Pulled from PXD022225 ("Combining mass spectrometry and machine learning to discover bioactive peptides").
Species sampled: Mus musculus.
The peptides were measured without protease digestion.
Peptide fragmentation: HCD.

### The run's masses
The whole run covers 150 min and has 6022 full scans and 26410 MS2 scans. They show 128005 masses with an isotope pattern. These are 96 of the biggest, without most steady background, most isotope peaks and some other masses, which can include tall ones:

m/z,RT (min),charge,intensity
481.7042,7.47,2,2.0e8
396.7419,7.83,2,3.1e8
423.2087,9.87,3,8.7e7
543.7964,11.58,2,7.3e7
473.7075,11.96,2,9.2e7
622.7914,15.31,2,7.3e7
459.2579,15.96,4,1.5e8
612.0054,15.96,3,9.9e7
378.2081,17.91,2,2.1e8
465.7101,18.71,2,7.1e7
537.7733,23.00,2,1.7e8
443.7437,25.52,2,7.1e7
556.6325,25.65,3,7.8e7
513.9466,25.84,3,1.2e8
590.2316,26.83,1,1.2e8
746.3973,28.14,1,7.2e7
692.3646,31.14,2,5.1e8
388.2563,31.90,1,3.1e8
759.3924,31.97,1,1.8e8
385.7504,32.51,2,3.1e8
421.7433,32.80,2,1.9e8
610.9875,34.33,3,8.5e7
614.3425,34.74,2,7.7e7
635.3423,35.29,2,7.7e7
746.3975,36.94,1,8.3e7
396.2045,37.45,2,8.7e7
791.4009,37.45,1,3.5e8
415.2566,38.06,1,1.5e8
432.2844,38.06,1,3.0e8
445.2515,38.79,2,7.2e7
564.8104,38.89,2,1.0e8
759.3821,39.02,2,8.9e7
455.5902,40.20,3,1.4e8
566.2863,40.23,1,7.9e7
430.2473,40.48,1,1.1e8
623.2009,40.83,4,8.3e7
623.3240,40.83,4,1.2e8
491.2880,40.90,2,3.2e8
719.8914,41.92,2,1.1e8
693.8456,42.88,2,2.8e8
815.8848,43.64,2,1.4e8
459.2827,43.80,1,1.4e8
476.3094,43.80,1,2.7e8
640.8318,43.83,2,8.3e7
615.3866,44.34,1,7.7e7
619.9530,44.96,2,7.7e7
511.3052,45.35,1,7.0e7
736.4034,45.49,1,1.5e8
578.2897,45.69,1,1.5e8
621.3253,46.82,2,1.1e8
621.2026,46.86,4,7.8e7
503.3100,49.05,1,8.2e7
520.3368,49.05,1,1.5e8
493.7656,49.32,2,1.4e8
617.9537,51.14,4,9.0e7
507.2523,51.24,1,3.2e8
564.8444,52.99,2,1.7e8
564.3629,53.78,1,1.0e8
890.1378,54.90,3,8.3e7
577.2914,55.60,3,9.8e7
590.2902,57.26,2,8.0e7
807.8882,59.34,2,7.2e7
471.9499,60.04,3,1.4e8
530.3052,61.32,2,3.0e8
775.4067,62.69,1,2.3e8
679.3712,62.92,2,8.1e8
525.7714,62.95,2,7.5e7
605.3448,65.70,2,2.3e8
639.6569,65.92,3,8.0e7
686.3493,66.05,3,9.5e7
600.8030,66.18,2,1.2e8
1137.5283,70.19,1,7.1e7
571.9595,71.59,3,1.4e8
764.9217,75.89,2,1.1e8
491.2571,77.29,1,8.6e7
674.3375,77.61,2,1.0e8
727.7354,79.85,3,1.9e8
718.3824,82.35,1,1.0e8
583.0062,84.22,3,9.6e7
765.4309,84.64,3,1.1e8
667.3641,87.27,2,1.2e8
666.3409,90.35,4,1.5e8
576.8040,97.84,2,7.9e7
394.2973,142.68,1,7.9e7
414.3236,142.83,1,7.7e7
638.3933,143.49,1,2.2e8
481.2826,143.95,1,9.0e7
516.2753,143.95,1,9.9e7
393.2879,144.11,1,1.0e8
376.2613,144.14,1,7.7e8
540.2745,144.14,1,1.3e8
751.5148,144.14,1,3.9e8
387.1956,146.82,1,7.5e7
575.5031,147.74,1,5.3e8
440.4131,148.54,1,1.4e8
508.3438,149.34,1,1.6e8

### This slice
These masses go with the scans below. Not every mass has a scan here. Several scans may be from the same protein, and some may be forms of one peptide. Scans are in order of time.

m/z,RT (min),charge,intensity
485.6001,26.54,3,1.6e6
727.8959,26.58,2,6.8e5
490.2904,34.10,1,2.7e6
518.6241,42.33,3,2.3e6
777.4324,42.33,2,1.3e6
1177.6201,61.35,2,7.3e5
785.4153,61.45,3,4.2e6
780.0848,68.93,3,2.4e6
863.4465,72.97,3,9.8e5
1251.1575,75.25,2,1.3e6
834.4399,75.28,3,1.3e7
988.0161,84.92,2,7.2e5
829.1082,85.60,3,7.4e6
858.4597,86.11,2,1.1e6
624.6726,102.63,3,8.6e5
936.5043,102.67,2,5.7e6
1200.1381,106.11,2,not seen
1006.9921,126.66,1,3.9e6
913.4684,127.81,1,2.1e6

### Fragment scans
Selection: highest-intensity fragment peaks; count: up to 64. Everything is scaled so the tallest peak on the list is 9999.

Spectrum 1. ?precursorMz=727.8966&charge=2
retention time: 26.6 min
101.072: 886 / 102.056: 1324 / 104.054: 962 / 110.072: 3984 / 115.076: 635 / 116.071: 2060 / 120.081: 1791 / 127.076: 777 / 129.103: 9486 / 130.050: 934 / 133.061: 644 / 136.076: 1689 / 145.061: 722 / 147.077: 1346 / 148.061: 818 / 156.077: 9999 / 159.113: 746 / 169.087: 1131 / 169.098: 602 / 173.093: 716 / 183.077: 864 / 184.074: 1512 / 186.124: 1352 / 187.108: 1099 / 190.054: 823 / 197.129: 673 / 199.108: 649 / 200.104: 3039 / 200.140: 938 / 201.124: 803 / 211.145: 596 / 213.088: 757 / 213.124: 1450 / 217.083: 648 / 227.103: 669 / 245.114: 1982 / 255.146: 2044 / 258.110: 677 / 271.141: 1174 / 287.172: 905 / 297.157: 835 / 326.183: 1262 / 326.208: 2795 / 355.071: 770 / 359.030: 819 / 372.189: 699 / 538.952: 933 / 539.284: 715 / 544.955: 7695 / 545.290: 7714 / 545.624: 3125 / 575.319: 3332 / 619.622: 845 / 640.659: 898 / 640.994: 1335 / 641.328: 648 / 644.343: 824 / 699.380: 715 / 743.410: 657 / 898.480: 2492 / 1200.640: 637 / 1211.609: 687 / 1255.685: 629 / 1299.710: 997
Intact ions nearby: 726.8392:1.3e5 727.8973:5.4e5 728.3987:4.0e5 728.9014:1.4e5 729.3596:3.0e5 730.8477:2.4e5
Rank 1: AQATGKPAQYIAVH
Chance of being right: 0.99
Also possible: none close
Fragment assignments: {"y1": 156.077, "y2": 255.146, "y3": 326.183, "y8": 898.480, "y12": 1255.685, "b2": 200.104, "b3": 271.141, "b4": 372.189, "b12": 1200.640, "b13": 1299.710, "b2-17": 183.077, "int. TGK": 287.172, "int. PAQ": 297.157, "int. PAQYIA": 644.343, "imm. Q": 101.072, "imm. H": 110.072, "imm. Y": 136.076}

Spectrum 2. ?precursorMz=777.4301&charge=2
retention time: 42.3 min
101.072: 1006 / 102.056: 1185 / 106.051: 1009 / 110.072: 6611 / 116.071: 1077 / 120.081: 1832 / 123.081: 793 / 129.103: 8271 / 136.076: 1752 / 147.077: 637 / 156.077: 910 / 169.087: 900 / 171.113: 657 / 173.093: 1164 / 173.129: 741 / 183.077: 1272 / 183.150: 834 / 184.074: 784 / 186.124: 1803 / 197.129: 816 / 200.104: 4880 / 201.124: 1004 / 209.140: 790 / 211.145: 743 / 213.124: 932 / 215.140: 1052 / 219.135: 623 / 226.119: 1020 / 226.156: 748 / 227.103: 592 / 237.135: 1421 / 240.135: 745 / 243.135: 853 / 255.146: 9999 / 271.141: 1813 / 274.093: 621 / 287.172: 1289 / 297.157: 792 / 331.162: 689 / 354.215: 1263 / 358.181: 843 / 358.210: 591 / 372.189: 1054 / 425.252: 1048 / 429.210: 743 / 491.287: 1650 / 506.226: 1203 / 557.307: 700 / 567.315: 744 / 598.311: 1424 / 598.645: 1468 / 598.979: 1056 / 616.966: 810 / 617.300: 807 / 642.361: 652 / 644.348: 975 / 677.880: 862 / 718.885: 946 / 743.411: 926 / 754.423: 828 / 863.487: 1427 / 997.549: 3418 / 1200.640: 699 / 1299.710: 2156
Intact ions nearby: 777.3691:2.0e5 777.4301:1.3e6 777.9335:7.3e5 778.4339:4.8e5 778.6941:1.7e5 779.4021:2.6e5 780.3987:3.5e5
Relative to scan 1, this peptide measures about 99.07 Da heavier. Shared peaks include that scan's b2, b3, b4, b12 and b13. Shifted by that mass: that scan's y1 to 255.146 (y2 here), y2 to 354.215 (y3 here), y3 to 425.252 (y4 here), y8 to 997.549 (y9 here).
Rank 1: AQATGKPAQYIAVHV
Chance of being right: 0.99
Also possible: none close
Fragment assignments: {"y2": 255.146, "y3": 354.215, "y4": 425.252, "y9": 997.549, "y12^2+": 642.361, "y13^2+": 677.880, "b2": 200.104, "b3": 271.141, "b4": 372.189, "b5": 429.210, "b6": 557.307, "b12": 1200.640, "b13": 1299.710, "b14^2+": 718.885, "y2-18": 237.135, "b2-17": 183.077, "int. AV": 171.113, "int. AT": 173.093, "int. GK": 186.124, "int. KP": 226.156, "int. TGK": 287.172, "int. PAQ": 297.157, "int. ATGK": 358.210, "imm. Q": 101.072, "imm. H": 110.072, "imm. Y": 136.076}

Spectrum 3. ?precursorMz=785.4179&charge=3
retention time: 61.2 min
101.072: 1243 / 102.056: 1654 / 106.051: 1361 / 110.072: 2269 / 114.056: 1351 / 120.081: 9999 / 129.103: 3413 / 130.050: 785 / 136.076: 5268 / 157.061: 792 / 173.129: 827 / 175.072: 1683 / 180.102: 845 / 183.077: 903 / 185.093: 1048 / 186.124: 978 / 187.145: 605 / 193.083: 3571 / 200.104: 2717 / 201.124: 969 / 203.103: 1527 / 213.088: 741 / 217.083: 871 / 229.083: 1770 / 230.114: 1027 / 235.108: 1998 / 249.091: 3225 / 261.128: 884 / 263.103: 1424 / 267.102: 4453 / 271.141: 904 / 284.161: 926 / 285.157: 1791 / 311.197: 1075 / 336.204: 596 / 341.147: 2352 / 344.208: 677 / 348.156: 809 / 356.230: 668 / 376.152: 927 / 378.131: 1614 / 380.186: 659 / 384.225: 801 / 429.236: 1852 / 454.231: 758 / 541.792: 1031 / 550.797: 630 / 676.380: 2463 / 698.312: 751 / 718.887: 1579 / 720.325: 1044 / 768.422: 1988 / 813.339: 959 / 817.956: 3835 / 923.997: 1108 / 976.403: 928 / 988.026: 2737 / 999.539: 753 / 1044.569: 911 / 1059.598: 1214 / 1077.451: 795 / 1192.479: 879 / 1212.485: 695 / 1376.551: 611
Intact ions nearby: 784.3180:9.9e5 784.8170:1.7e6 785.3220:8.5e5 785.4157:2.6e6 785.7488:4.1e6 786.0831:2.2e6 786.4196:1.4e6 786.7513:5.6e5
Relative to scan 2, the neutral mass is about 800.39 Da heavier. Shared peaks include that scan's b2, b3 and b14^2+.
Rank 1: AQATGKPAQYIAVHVVPDQLM[+15.9949]T
Chance of being right: 0.90
Also possible: none close
Fragment assignments: {"y2": 267.102, "y3": 380.186, "y6": 720.325, "b2": 200.104, "b3": 271.141, "b14^2+": 718.887, "b15^2+": 768.422, "b16^2+": 817.956, "b18^2+": 923.997, "b19^2+": 988.026, "b20^2+": 1044.569, "y1-18": 102.056, "y2-64": 203.103, "y2-18": 249.091, "b2-17": 183.077, "int. ATG": 230.114, "int. VHV": 336.204, "int. PDQ": 341.147, "int. TGKP": 384.225, "int. PDQL": 454.231, "imm. Q": 101.072, "imm. H": 110.072, "imm. Y": 136.076}

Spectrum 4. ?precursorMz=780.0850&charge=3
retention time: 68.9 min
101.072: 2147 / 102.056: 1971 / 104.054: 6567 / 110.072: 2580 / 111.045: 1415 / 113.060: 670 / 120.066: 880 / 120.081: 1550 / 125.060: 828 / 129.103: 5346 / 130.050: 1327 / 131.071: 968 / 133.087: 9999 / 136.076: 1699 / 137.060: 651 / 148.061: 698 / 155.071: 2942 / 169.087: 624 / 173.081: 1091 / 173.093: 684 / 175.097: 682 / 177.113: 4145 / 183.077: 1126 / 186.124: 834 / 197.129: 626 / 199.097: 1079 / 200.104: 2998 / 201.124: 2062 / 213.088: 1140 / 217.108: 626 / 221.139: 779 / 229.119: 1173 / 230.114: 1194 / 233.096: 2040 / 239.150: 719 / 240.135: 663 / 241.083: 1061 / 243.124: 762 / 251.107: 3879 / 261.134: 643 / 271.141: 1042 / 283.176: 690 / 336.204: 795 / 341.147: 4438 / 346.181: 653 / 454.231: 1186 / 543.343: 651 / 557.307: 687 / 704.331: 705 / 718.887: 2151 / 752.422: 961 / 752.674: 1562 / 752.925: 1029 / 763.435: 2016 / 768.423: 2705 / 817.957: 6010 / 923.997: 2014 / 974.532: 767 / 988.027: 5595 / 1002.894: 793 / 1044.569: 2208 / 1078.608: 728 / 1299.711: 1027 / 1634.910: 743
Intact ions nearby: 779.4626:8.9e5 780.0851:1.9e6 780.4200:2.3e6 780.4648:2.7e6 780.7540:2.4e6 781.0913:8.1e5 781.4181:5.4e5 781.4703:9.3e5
Relative to scan 3, this peptide measures about 16.00 Da lighter. The peaks in common include scan 3's b2, b3, b14^2+, b15^2+, b16^2+, b18^2+, b19^2+ and b20^2+. Moved by the same mass: scan 3's y2 to 251.107, y6 to 704.331.
Rank 1: AQATGKPAQYIAVHVVPDQLMT
Chance of being right: 0.99
Also possible: none close
Fragment assignments: {"y1": 120.066, "y2": 251.107, "y6": 704.331, "b2": 200.104, "b3": 271.141, "b6": 557.307, "b13": 1299.711, "b14^2+": 718.887, "b15^2+": 768.423, "b16": 1634.910, "b16^2+": 817.957, "b18^2+": 923.997, "b19^2+": 988.027, "b20^2+": 1044.569, "y1-18": 102.056, "y2-18": 233.096, "y3-18": 346.181, "b2-17": 183.077, "int. AT": 173.093, "int. GK": 186.124, "int. VP": 197.129, "int. PD": 213.088, "int. ATG": 230.114, "int. GKP": 283.176, "int. VHV": 336.204, "int. PDQ": 341.147, "int. PDQL": 454.231, "imm. Q": 101.072, "imm. M": 104.054, "imm. H": 110.072, "imm. Y": 136.076}

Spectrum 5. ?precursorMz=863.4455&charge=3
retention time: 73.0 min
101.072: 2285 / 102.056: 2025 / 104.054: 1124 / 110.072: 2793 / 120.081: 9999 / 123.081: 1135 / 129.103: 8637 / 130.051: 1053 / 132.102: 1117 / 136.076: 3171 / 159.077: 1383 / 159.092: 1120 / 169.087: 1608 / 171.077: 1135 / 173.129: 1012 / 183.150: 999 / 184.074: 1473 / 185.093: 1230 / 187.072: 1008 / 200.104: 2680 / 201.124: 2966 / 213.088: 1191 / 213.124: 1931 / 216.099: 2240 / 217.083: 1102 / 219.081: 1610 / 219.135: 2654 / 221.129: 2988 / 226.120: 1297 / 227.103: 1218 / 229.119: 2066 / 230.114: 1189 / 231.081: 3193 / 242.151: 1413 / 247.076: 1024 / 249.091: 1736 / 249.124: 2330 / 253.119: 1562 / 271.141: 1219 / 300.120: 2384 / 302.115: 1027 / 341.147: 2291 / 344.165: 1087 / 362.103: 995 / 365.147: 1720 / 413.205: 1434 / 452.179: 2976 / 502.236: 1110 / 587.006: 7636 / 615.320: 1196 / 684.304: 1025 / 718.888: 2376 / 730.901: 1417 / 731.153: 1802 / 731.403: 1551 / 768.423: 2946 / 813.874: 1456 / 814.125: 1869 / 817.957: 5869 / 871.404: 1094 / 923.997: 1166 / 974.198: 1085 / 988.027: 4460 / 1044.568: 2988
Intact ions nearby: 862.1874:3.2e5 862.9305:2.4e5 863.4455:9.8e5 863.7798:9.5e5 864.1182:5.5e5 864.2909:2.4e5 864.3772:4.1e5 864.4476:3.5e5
Relative to scan 3, this peptide measures about 234.08 Da heavier. Shared peaks include scan 3's b2, b3, b14^2+, b15^2+, b16^2+, b18^2+, b19^2+ and b20^2+.
Rank 1: AQATGKPAQYIAVHVVPDQLM[+15.9949]TFS
Chance of being right: 0.90
Also possible: none close
Fragment assignments: {"y2": 253.119, "b2": 200.104, "b3": 271.141, "b14^2+": 718.888, "b15^2+": 768.423, "b16^2+": 817.957, "b18^2+": 923.997, "b19^2+": 988.027, "b20^2+": 1044.568, "int. ATG": 230.114, "int. PDQ": 341.147, "imm. Q": 101.072, "imm. M": 104.054, "imm. H": 110.072, "imm. F": 120.081, "imm. Y": 136.076}

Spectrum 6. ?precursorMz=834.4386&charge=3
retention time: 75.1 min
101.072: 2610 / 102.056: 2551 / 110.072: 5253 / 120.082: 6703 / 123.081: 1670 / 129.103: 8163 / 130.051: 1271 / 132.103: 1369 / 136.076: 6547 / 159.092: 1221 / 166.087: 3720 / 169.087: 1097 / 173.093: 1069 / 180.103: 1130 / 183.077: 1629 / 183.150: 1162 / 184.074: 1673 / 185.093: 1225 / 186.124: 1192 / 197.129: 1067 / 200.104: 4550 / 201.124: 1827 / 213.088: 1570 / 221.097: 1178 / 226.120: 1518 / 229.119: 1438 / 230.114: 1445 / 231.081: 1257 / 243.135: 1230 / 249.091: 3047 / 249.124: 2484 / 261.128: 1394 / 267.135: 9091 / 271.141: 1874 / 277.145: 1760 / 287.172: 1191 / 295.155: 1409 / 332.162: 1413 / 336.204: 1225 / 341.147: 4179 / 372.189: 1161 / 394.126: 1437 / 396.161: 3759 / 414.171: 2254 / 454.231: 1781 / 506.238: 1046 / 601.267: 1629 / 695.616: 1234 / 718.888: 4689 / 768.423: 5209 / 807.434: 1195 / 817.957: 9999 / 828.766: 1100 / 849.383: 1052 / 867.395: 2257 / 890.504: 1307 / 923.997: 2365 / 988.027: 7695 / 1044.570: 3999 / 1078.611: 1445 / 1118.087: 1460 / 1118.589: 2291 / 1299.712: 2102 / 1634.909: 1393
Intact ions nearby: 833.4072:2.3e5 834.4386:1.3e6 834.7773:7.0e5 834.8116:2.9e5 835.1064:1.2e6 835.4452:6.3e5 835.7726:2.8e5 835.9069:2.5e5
Compared with scan 5, this peptide measures about 87.02 Da lighter. Recurring here: that scan's b2, b3, b14^2+, b15^2+, b16^2+, b18^2+, b19^2+ and b20^2+.
Rank 1: AQATGKPAQYIAVHVVPDQLM[+15.9949]TF
Chance of being right: 0.99
Also possible: none close
Fragment assignments: {"y1": 166.087, "y2": 267.135, "y3": 414.171, "y7": 867.395, "b2": 200.104, "b3": 271.141, "b4": 372.189, "b13": 1299.712, "b14^2+": 718.888, "b15^2+": 768.423, "b16": 1634.909, "b16^2+": 817.957, "b18^2+": 923.997, "b19^2+": 988.027, "b20^2+": 1044.570, "b21^2+": 1118.087, "y2-18": 249.124, "y3-18": 396.161, "y7-18": 849.383, "b2-17": 183.077, "precursor-17^3+": 828.766, "int. AT": 173.093, "int. PD-28": 185.093, "int. GK": 186.124, "int. VP": 197.129, "int. PD": 213.088, "int. M[+15.9949]T-28": 221.097, "int. ATG": 230.114, "int. M[+15.9949]T-18": 231.081, "int. M[+15.9949]T": 249.091, "int. LM[+15.9949]": 261.128, "int. TGK": 287.172, "int. VHV": 336.204, "int. PDQ": 341.147, "int. PDQL": 454.231, "int. PDQLM[+15.9949]": 601.267, "imm. Q": 101.072, "imm. H": 110.072, "imm. F": 120.082, "imm. Y": 136.076, "b21^2+ isotope": 1118.589}

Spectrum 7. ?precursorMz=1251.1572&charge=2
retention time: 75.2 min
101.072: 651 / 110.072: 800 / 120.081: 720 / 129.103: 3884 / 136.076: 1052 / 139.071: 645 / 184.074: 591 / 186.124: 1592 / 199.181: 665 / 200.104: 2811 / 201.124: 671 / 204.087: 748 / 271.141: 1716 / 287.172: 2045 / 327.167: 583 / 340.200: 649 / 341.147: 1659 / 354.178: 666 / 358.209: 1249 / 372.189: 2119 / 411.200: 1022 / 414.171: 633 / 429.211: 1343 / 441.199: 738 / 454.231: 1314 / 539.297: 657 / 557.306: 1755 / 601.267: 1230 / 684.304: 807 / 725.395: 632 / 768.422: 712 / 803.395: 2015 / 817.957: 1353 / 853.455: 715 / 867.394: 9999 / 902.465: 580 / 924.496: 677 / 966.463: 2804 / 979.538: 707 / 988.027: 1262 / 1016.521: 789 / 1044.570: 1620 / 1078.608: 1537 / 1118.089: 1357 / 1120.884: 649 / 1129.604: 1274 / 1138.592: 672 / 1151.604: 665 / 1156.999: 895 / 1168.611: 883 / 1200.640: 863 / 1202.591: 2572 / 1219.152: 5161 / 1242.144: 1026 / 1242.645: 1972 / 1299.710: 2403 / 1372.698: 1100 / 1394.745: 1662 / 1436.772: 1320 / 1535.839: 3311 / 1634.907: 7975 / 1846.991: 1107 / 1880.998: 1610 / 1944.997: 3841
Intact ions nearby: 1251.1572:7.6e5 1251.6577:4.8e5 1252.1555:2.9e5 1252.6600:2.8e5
Same neutral mass as scan 6, in a different charge state and at about the same time. The peaks in common include that scan's b15^2+, b16, b16^2+, b19^2+, b20^2+, b21^2+, y3 and y7.
Rank 1: AQATGKPAQYIAVHVVPDQLM[+15.9949]TF
Chance of being right: 0.99
Also possible: none close
Fragment assignments: {"y3": 414.171, "y7": 867.394, "y8": 966.463, "y10": 1202.591, "y12": 1372.698, "y17": 1944.997, "y21^2+": 1151.604, "b2": 200.104, "b3": 271.141, "b4": 372.189, "b5": 429.211, "b6": 557.306, "b8": 725.395, "b9": 853.455, "b10": 1016.521, "b11": 1129.604, "b12": 1200.640, "b13": 1299.710, "b14": 1436.772, "b15": 1535.839, "b15^2+": 768.422, "b16": 1634.907, "b16^2+": 817.957, "b18": 1846.991, "b19^2+": 988.027, "b20^2+": 1044.570, "b21^2+": 1118.089, "b22^2+": 1168.611, "y7-64": 803.395, "y8-64": 902.465, "y10-64": 1138.592, "y17-64": 1880.998, "b4-18": 354.178, "b5-18": 411.200, "b6-18": 539.297, "precursor-64^2+": 1219.152, "precursor-18^2+": 1242.144, "precursor-17^2+": 1242.645, "int. GK": 186.124, "int. TGK": 287.172, "int. PDQ": 341.147, "int. ATGK": 358.209, "int. PDQL": 454.231, "int. PDQLM[+15.9949]": 601.267, "imm. Q": 101.072, "imm. H": 110.072, "imm. F": 120.081, "imm. Y": 136.076}

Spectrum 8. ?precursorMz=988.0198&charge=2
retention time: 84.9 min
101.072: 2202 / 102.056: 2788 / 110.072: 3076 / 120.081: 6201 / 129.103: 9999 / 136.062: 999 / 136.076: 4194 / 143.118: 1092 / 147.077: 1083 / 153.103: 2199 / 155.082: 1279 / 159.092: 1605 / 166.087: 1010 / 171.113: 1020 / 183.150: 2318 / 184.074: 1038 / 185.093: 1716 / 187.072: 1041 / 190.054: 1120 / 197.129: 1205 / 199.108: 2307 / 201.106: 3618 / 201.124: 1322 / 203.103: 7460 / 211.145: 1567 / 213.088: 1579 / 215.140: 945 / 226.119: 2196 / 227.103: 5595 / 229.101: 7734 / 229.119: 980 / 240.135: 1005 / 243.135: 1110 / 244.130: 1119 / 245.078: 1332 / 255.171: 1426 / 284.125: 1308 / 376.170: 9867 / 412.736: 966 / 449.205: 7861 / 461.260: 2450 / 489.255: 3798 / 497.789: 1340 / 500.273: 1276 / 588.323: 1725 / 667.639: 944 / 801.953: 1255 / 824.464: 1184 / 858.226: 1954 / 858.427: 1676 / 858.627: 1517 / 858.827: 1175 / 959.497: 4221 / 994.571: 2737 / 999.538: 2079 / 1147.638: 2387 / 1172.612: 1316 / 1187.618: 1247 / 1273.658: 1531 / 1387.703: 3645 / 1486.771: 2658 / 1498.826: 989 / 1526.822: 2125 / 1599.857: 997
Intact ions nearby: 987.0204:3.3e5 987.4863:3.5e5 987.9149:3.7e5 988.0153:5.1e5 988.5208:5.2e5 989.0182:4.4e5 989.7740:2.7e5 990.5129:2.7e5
Rank 1: PMFIVNTNVPRASVPEGF
Chance of being right: 0.99
Also possible: none close
Fragment assignments: {"y1": 166.087, "y4": 449.205, "y9": 959.497, "y11": 1172.612, "y12": 1273.658, "y13": 1387.703, "y14": 1486.771, "y15": 1599.857, "b2": 229.101, "b3": 376.170, "b4": 489.255, "b5": 588.323, "b14": 1526.822, "a2": 201.106, "a4": 461.260, "a14": 1498.826, "int. PEG": 284.125, "imm. E": 102.056, "imm. F": 120.081}

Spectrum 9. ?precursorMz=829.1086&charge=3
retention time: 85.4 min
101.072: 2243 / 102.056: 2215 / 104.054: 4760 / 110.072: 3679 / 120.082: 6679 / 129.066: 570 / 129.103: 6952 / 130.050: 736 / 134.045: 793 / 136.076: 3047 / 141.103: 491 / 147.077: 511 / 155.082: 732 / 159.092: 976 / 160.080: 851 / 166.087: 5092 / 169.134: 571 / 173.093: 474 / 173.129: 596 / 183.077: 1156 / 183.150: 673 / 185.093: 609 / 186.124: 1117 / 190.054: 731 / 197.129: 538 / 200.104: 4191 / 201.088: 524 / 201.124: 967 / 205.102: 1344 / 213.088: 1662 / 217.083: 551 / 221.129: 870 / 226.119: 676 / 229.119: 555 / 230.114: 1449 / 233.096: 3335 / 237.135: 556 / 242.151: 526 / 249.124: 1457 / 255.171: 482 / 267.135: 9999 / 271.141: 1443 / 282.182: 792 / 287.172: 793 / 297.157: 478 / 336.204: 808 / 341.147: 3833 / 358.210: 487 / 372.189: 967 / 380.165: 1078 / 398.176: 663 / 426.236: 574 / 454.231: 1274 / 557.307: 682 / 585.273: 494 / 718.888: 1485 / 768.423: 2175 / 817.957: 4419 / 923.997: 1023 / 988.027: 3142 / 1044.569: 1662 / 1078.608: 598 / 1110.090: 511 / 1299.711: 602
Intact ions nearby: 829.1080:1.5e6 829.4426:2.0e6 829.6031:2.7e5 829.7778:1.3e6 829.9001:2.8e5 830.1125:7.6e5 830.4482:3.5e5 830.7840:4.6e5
Compared with scan 6, the neutral mass is about 15.99 Da lighter. The peaks in common include that scan's b14^2+, b15^2+, b16^2+, b18^2+, b19^2+, b20^2+, y1 and y2. Shifted by that mass, divided by the ion's charge: that scan's b21^2+ to 1110.090, y3 to 398.176.
Rank 1: AQATGKPAQYIAVHVVPDQLMTF
Chance of being right: 0.99
Also possible: none close
Fragment assignments: {"y1": 166.087, "y2": 267.135, "y3": 398.176, "b2": 200.104, "b3": 271.141, "b4": 372.189, "b6": 557.307, "b13": 1299.711, "b14^2+": 718.888, "b15^2+": 768.423, "b16^2+": 817.957, "b18^2+": 923.997, "b19^2+": 988.027, "b20^2+": 1044.569, "b21^2+": 1110.090, "y2-18": 249.124, "y3-18": 380.165, "b2-17": 183.077, "int. AT-18": 155.082, "int. VP-28": 169.134, "int. AT": 173.093, "int. PD-28": 185.093, "int. GK": 186.124, "int. VP": 197.129, "int. MT-28": 205.102, "int. PD": 213.088, "int. ATG": 230.114, "int. MT": 233.096, "int. VH": 237.135, "int. QL": 242.151, "int. TGK": 287.172, "int. PAQ": 297.157, "int. VHV": 336.204, "int. PDQ": 341.147, "int. ATGK": 358.210, "int. PDQL": 454.231, "int. PDQLM": 585.273, "imm. Q": 101.072, "imm. M": 104.054, "imm. H": 110.072, "imm. F": 120.082, "imm. Y": 136.076}

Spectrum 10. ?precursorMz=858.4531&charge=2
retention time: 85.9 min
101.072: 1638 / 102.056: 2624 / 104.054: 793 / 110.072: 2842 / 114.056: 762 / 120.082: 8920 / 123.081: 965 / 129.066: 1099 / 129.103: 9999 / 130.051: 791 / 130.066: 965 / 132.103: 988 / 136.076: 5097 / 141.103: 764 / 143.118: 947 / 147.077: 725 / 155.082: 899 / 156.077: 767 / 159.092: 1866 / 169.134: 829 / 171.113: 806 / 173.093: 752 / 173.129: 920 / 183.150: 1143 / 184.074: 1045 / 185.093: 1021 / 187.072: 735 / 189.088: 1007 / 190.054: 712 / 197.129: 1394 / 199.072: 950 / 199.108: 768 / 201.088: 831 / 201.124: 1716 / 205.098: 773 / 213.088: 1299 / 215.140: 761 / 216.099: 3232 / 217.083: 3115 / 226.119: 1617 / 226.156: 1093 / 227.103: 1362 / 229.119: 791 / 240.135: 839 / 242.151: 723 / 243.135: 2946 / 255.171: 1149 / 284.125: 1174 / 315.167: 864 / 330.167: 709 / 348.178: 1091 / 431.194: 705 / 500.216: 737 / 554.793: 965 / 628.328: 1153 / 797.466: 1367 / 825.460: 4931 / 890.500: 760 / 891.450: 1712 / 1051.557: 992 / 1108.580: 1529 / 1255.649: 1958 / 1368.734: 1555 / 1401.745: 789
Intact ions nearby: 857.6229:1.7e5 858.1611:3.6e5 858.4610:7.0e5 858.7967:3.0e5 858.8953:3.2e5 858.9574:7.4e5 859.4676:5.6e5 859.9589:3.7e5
Rank 1: TNVPRASVPEGFLSEL
Chance of being right: 0.90
Also possible: none close
Fragment assignments: {"y1": 132.103, "y3": 348.178, "y8": 891.450, "y13": 1401.745, "b2": 216.099, "b3": 315.167, "b8": 825.460, "b10": 1051.557, "b11": 1108.580, "b11^2+": 554.793, "b12": 1255.649, "b12^2+": 628.328, "b13": 1368.734, "y2-18": 243.135, "y3-18": 330.167, "b2-17": 199.072, "a8": 797.466, "int. PEG": 284.125, "int. PEGF": 431.194, "imm. E": 102.056, "imm. F": 120.082}

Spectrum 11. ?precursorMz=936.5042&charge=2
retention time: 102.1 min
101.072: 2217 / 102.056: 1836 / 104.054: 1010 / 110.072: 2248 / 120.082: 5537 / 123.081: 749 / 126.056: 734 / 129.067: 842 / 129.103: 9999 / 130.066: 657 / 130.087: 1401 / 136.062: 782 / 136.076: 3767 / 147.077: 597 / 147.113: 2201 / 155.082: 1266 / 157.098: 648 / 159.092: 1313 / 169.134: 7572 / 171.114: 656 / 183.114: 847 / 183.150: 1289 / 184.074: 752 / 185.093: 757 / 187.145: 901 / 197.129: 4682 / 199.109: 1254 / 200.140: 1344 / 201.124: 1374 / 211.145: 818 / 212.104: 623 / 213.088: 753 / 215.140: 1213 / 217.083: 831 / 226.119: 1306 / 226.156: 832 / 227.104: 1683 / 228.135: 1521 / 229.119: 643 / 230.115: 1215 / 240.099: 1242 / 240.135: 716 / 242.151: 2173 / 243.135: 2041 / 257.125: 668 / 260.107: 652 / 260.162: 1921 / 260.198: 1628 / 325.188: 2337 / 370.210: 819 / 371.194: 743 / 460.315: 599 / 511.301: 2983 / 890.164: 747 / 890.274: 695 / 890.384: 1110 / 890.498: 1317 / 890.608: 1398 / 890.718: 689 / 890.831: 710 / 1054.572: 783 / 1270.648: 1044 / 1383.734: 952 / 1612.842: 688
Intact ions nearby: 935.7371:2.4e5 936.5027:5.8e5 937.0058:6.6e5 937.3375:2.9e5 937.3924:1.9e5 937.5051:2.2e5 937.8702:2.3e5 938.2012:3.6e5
Rank 1: PRASVPEGFLSELTQQL
Chance of being right: 0.90
Also possible: none close
Fragment assignments: {"y2": 260.162, "b5": 511.301, "b10": 1054.572, "b12": 1270.648, "b13": 1383.734, "b15": 1612.842, "y2-18": 242.151, "y2-17": 243.135, "y3-18": 370.210, "y3-17": 371.194, "imm. Q": 101.072, "imm. E": 102.056, "imm. F": 120.082}

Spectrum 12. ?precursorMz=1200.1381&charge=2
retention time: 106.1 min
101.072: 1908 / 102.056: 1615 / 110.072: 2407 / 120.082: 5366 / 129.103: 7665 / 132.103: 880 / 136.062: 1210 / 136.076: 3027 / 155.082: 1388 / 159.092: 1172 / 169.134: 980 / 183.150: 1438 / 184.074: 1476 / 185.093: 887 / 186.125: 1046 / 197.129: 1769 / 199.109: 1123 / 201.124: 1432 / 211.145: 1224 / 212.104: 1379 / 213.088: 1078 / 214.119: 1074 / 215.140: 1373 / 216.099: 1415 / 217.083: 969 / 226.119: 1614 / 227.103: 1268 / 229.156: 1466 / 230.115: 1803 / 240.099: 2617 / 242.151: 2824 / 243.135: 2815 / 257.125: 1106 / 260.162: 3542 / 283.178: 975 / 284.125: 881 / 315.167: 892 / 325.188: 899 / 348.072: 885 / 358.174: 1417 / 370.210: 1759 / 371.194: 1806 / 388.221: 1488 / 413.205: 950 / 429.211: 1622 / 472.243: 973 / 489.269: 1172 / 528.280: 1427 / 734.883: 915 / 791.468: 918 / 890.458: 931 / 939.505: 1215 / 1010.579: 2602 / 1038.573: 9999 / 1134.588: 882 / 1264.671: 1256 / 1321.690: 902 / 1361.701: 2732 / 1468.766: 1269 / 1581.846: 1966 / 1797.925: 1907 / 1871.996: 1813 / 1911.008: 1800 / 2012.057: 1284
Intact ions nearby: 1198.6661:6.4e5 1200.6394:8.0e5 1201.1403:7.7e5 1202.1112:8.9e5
Compared with scan 11, this peptide measures about 527.27 Da heavier. Shared peaks include scan 11's y2. Shifted by that mass: that scan's b5 to 1038.573 (b10 here), b10 to 1581.846 (b15 here), b12 to 1797.925 (b17 here), b13 to 1911.008 (b18 here).
Rank 1: VNTNVPRASVPEGFLSELTQQL
Chance of being right: 0.99
Also possible: none close
Fragment assignments: {"y1": 132.103, "y2": 260.162, "y3": 388.221, "y4": 489.269, "y12": 1361.701, "y17": 1871.996, "b2": 214.119, "b3": 315.167, "b4": 429.211, "b5": 528.280, "b9": 939.505, "b10": 1038.573, "b12": 1264.671, "b13": 1321.690, "b14": 1468.766, "b14^2+": 734.883, "b15": 1581.846, "b17": 1797.925, "b18": 1911.008, "b19": 2012.057, "b21^2+": 1134.588, "y2-18": 242.151, "y2-17": 243.135, "y3-18": 370.210, "y3-17": 371.194, "y4-17": 472.243, "b17-18^2+": 890.458, "a2": 186.125, "a10": 1010.579, "int. VP-28": 169.134, "int. VP": 197.129, "int. PE-28": 199.109, "int. LS": 201.124, "int. TQ-18": 212.104, "int. LT": 215.140, "int. NT": 216.099, "int. SE": 217.083, "int. PE": 227.103, "int. TQ": 230.115, "int. QQ": 257.125, "int. PEG": 284.125, "int. TQQ": 358.174, "int. SVPE": 413.205, "imm. Q": 101.072, "imm. E": 102.056, "imm. F": 120.082}

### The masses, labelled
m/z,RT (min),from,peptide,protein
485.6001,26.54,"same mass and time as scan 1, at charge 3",AQATGKPAQYIAVH,Mif
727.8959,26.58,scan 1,AQATGKPAQYIAVH,Mif
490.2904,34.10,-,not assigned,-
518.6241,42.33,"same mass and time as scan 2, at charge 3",AQATGKPAQYIAVHV,Mif
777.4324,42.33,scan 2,AQATGKPAQYIAVHV,Mif
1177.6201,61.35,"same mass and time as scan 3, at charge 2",AQATGKPAQYIAVHVVPDQLM[+15.9949]T,Mif
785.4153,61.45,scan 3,AQATGKPAQYIAVHVVPDQLM[+15.9949]T,Mif
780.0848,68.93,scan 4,AQATGKPAQYIAVHVVPDQLMT,Mif
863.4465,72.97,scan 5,AQATGKPAQYIAVHVVPDQLM[+15.9949]TFS,Mif
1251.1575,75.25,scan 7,AQATGKPAQYIAVHVVPDQLM[+15.9949]TF,Mif
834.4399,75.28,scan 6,AQATGKPAQYIAVHVVPDQLM[+15.9949]TF,Mif
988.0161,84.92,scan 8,PMFIVNTNVPRASVPEGF,Mif
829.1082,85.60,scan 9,AQATGKPAQYIAVHVVPDQLMTF,Mif
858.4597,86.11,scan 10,TNVPRASVPEGFLSEL,Mif
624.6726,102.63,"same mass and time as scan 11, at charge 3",PRASVPEGFLSELTQQL,Mif
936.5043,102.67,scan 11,PRASVPEGFLSELTQQL,Mif
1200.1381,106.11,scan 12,VNTNVPRASVPEGFLSELTQQL,Mif
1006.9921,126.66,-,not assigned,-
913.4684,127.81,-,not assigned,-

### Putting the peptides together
- Scans 1, 2, 3, 4, 5, 6, 7, 8, 9, 10, 11 and 12: 9 peptides of Macrophage migration inhibitory factor (Mif, P34884). These scans cover residues 2-51 of its 115 residues.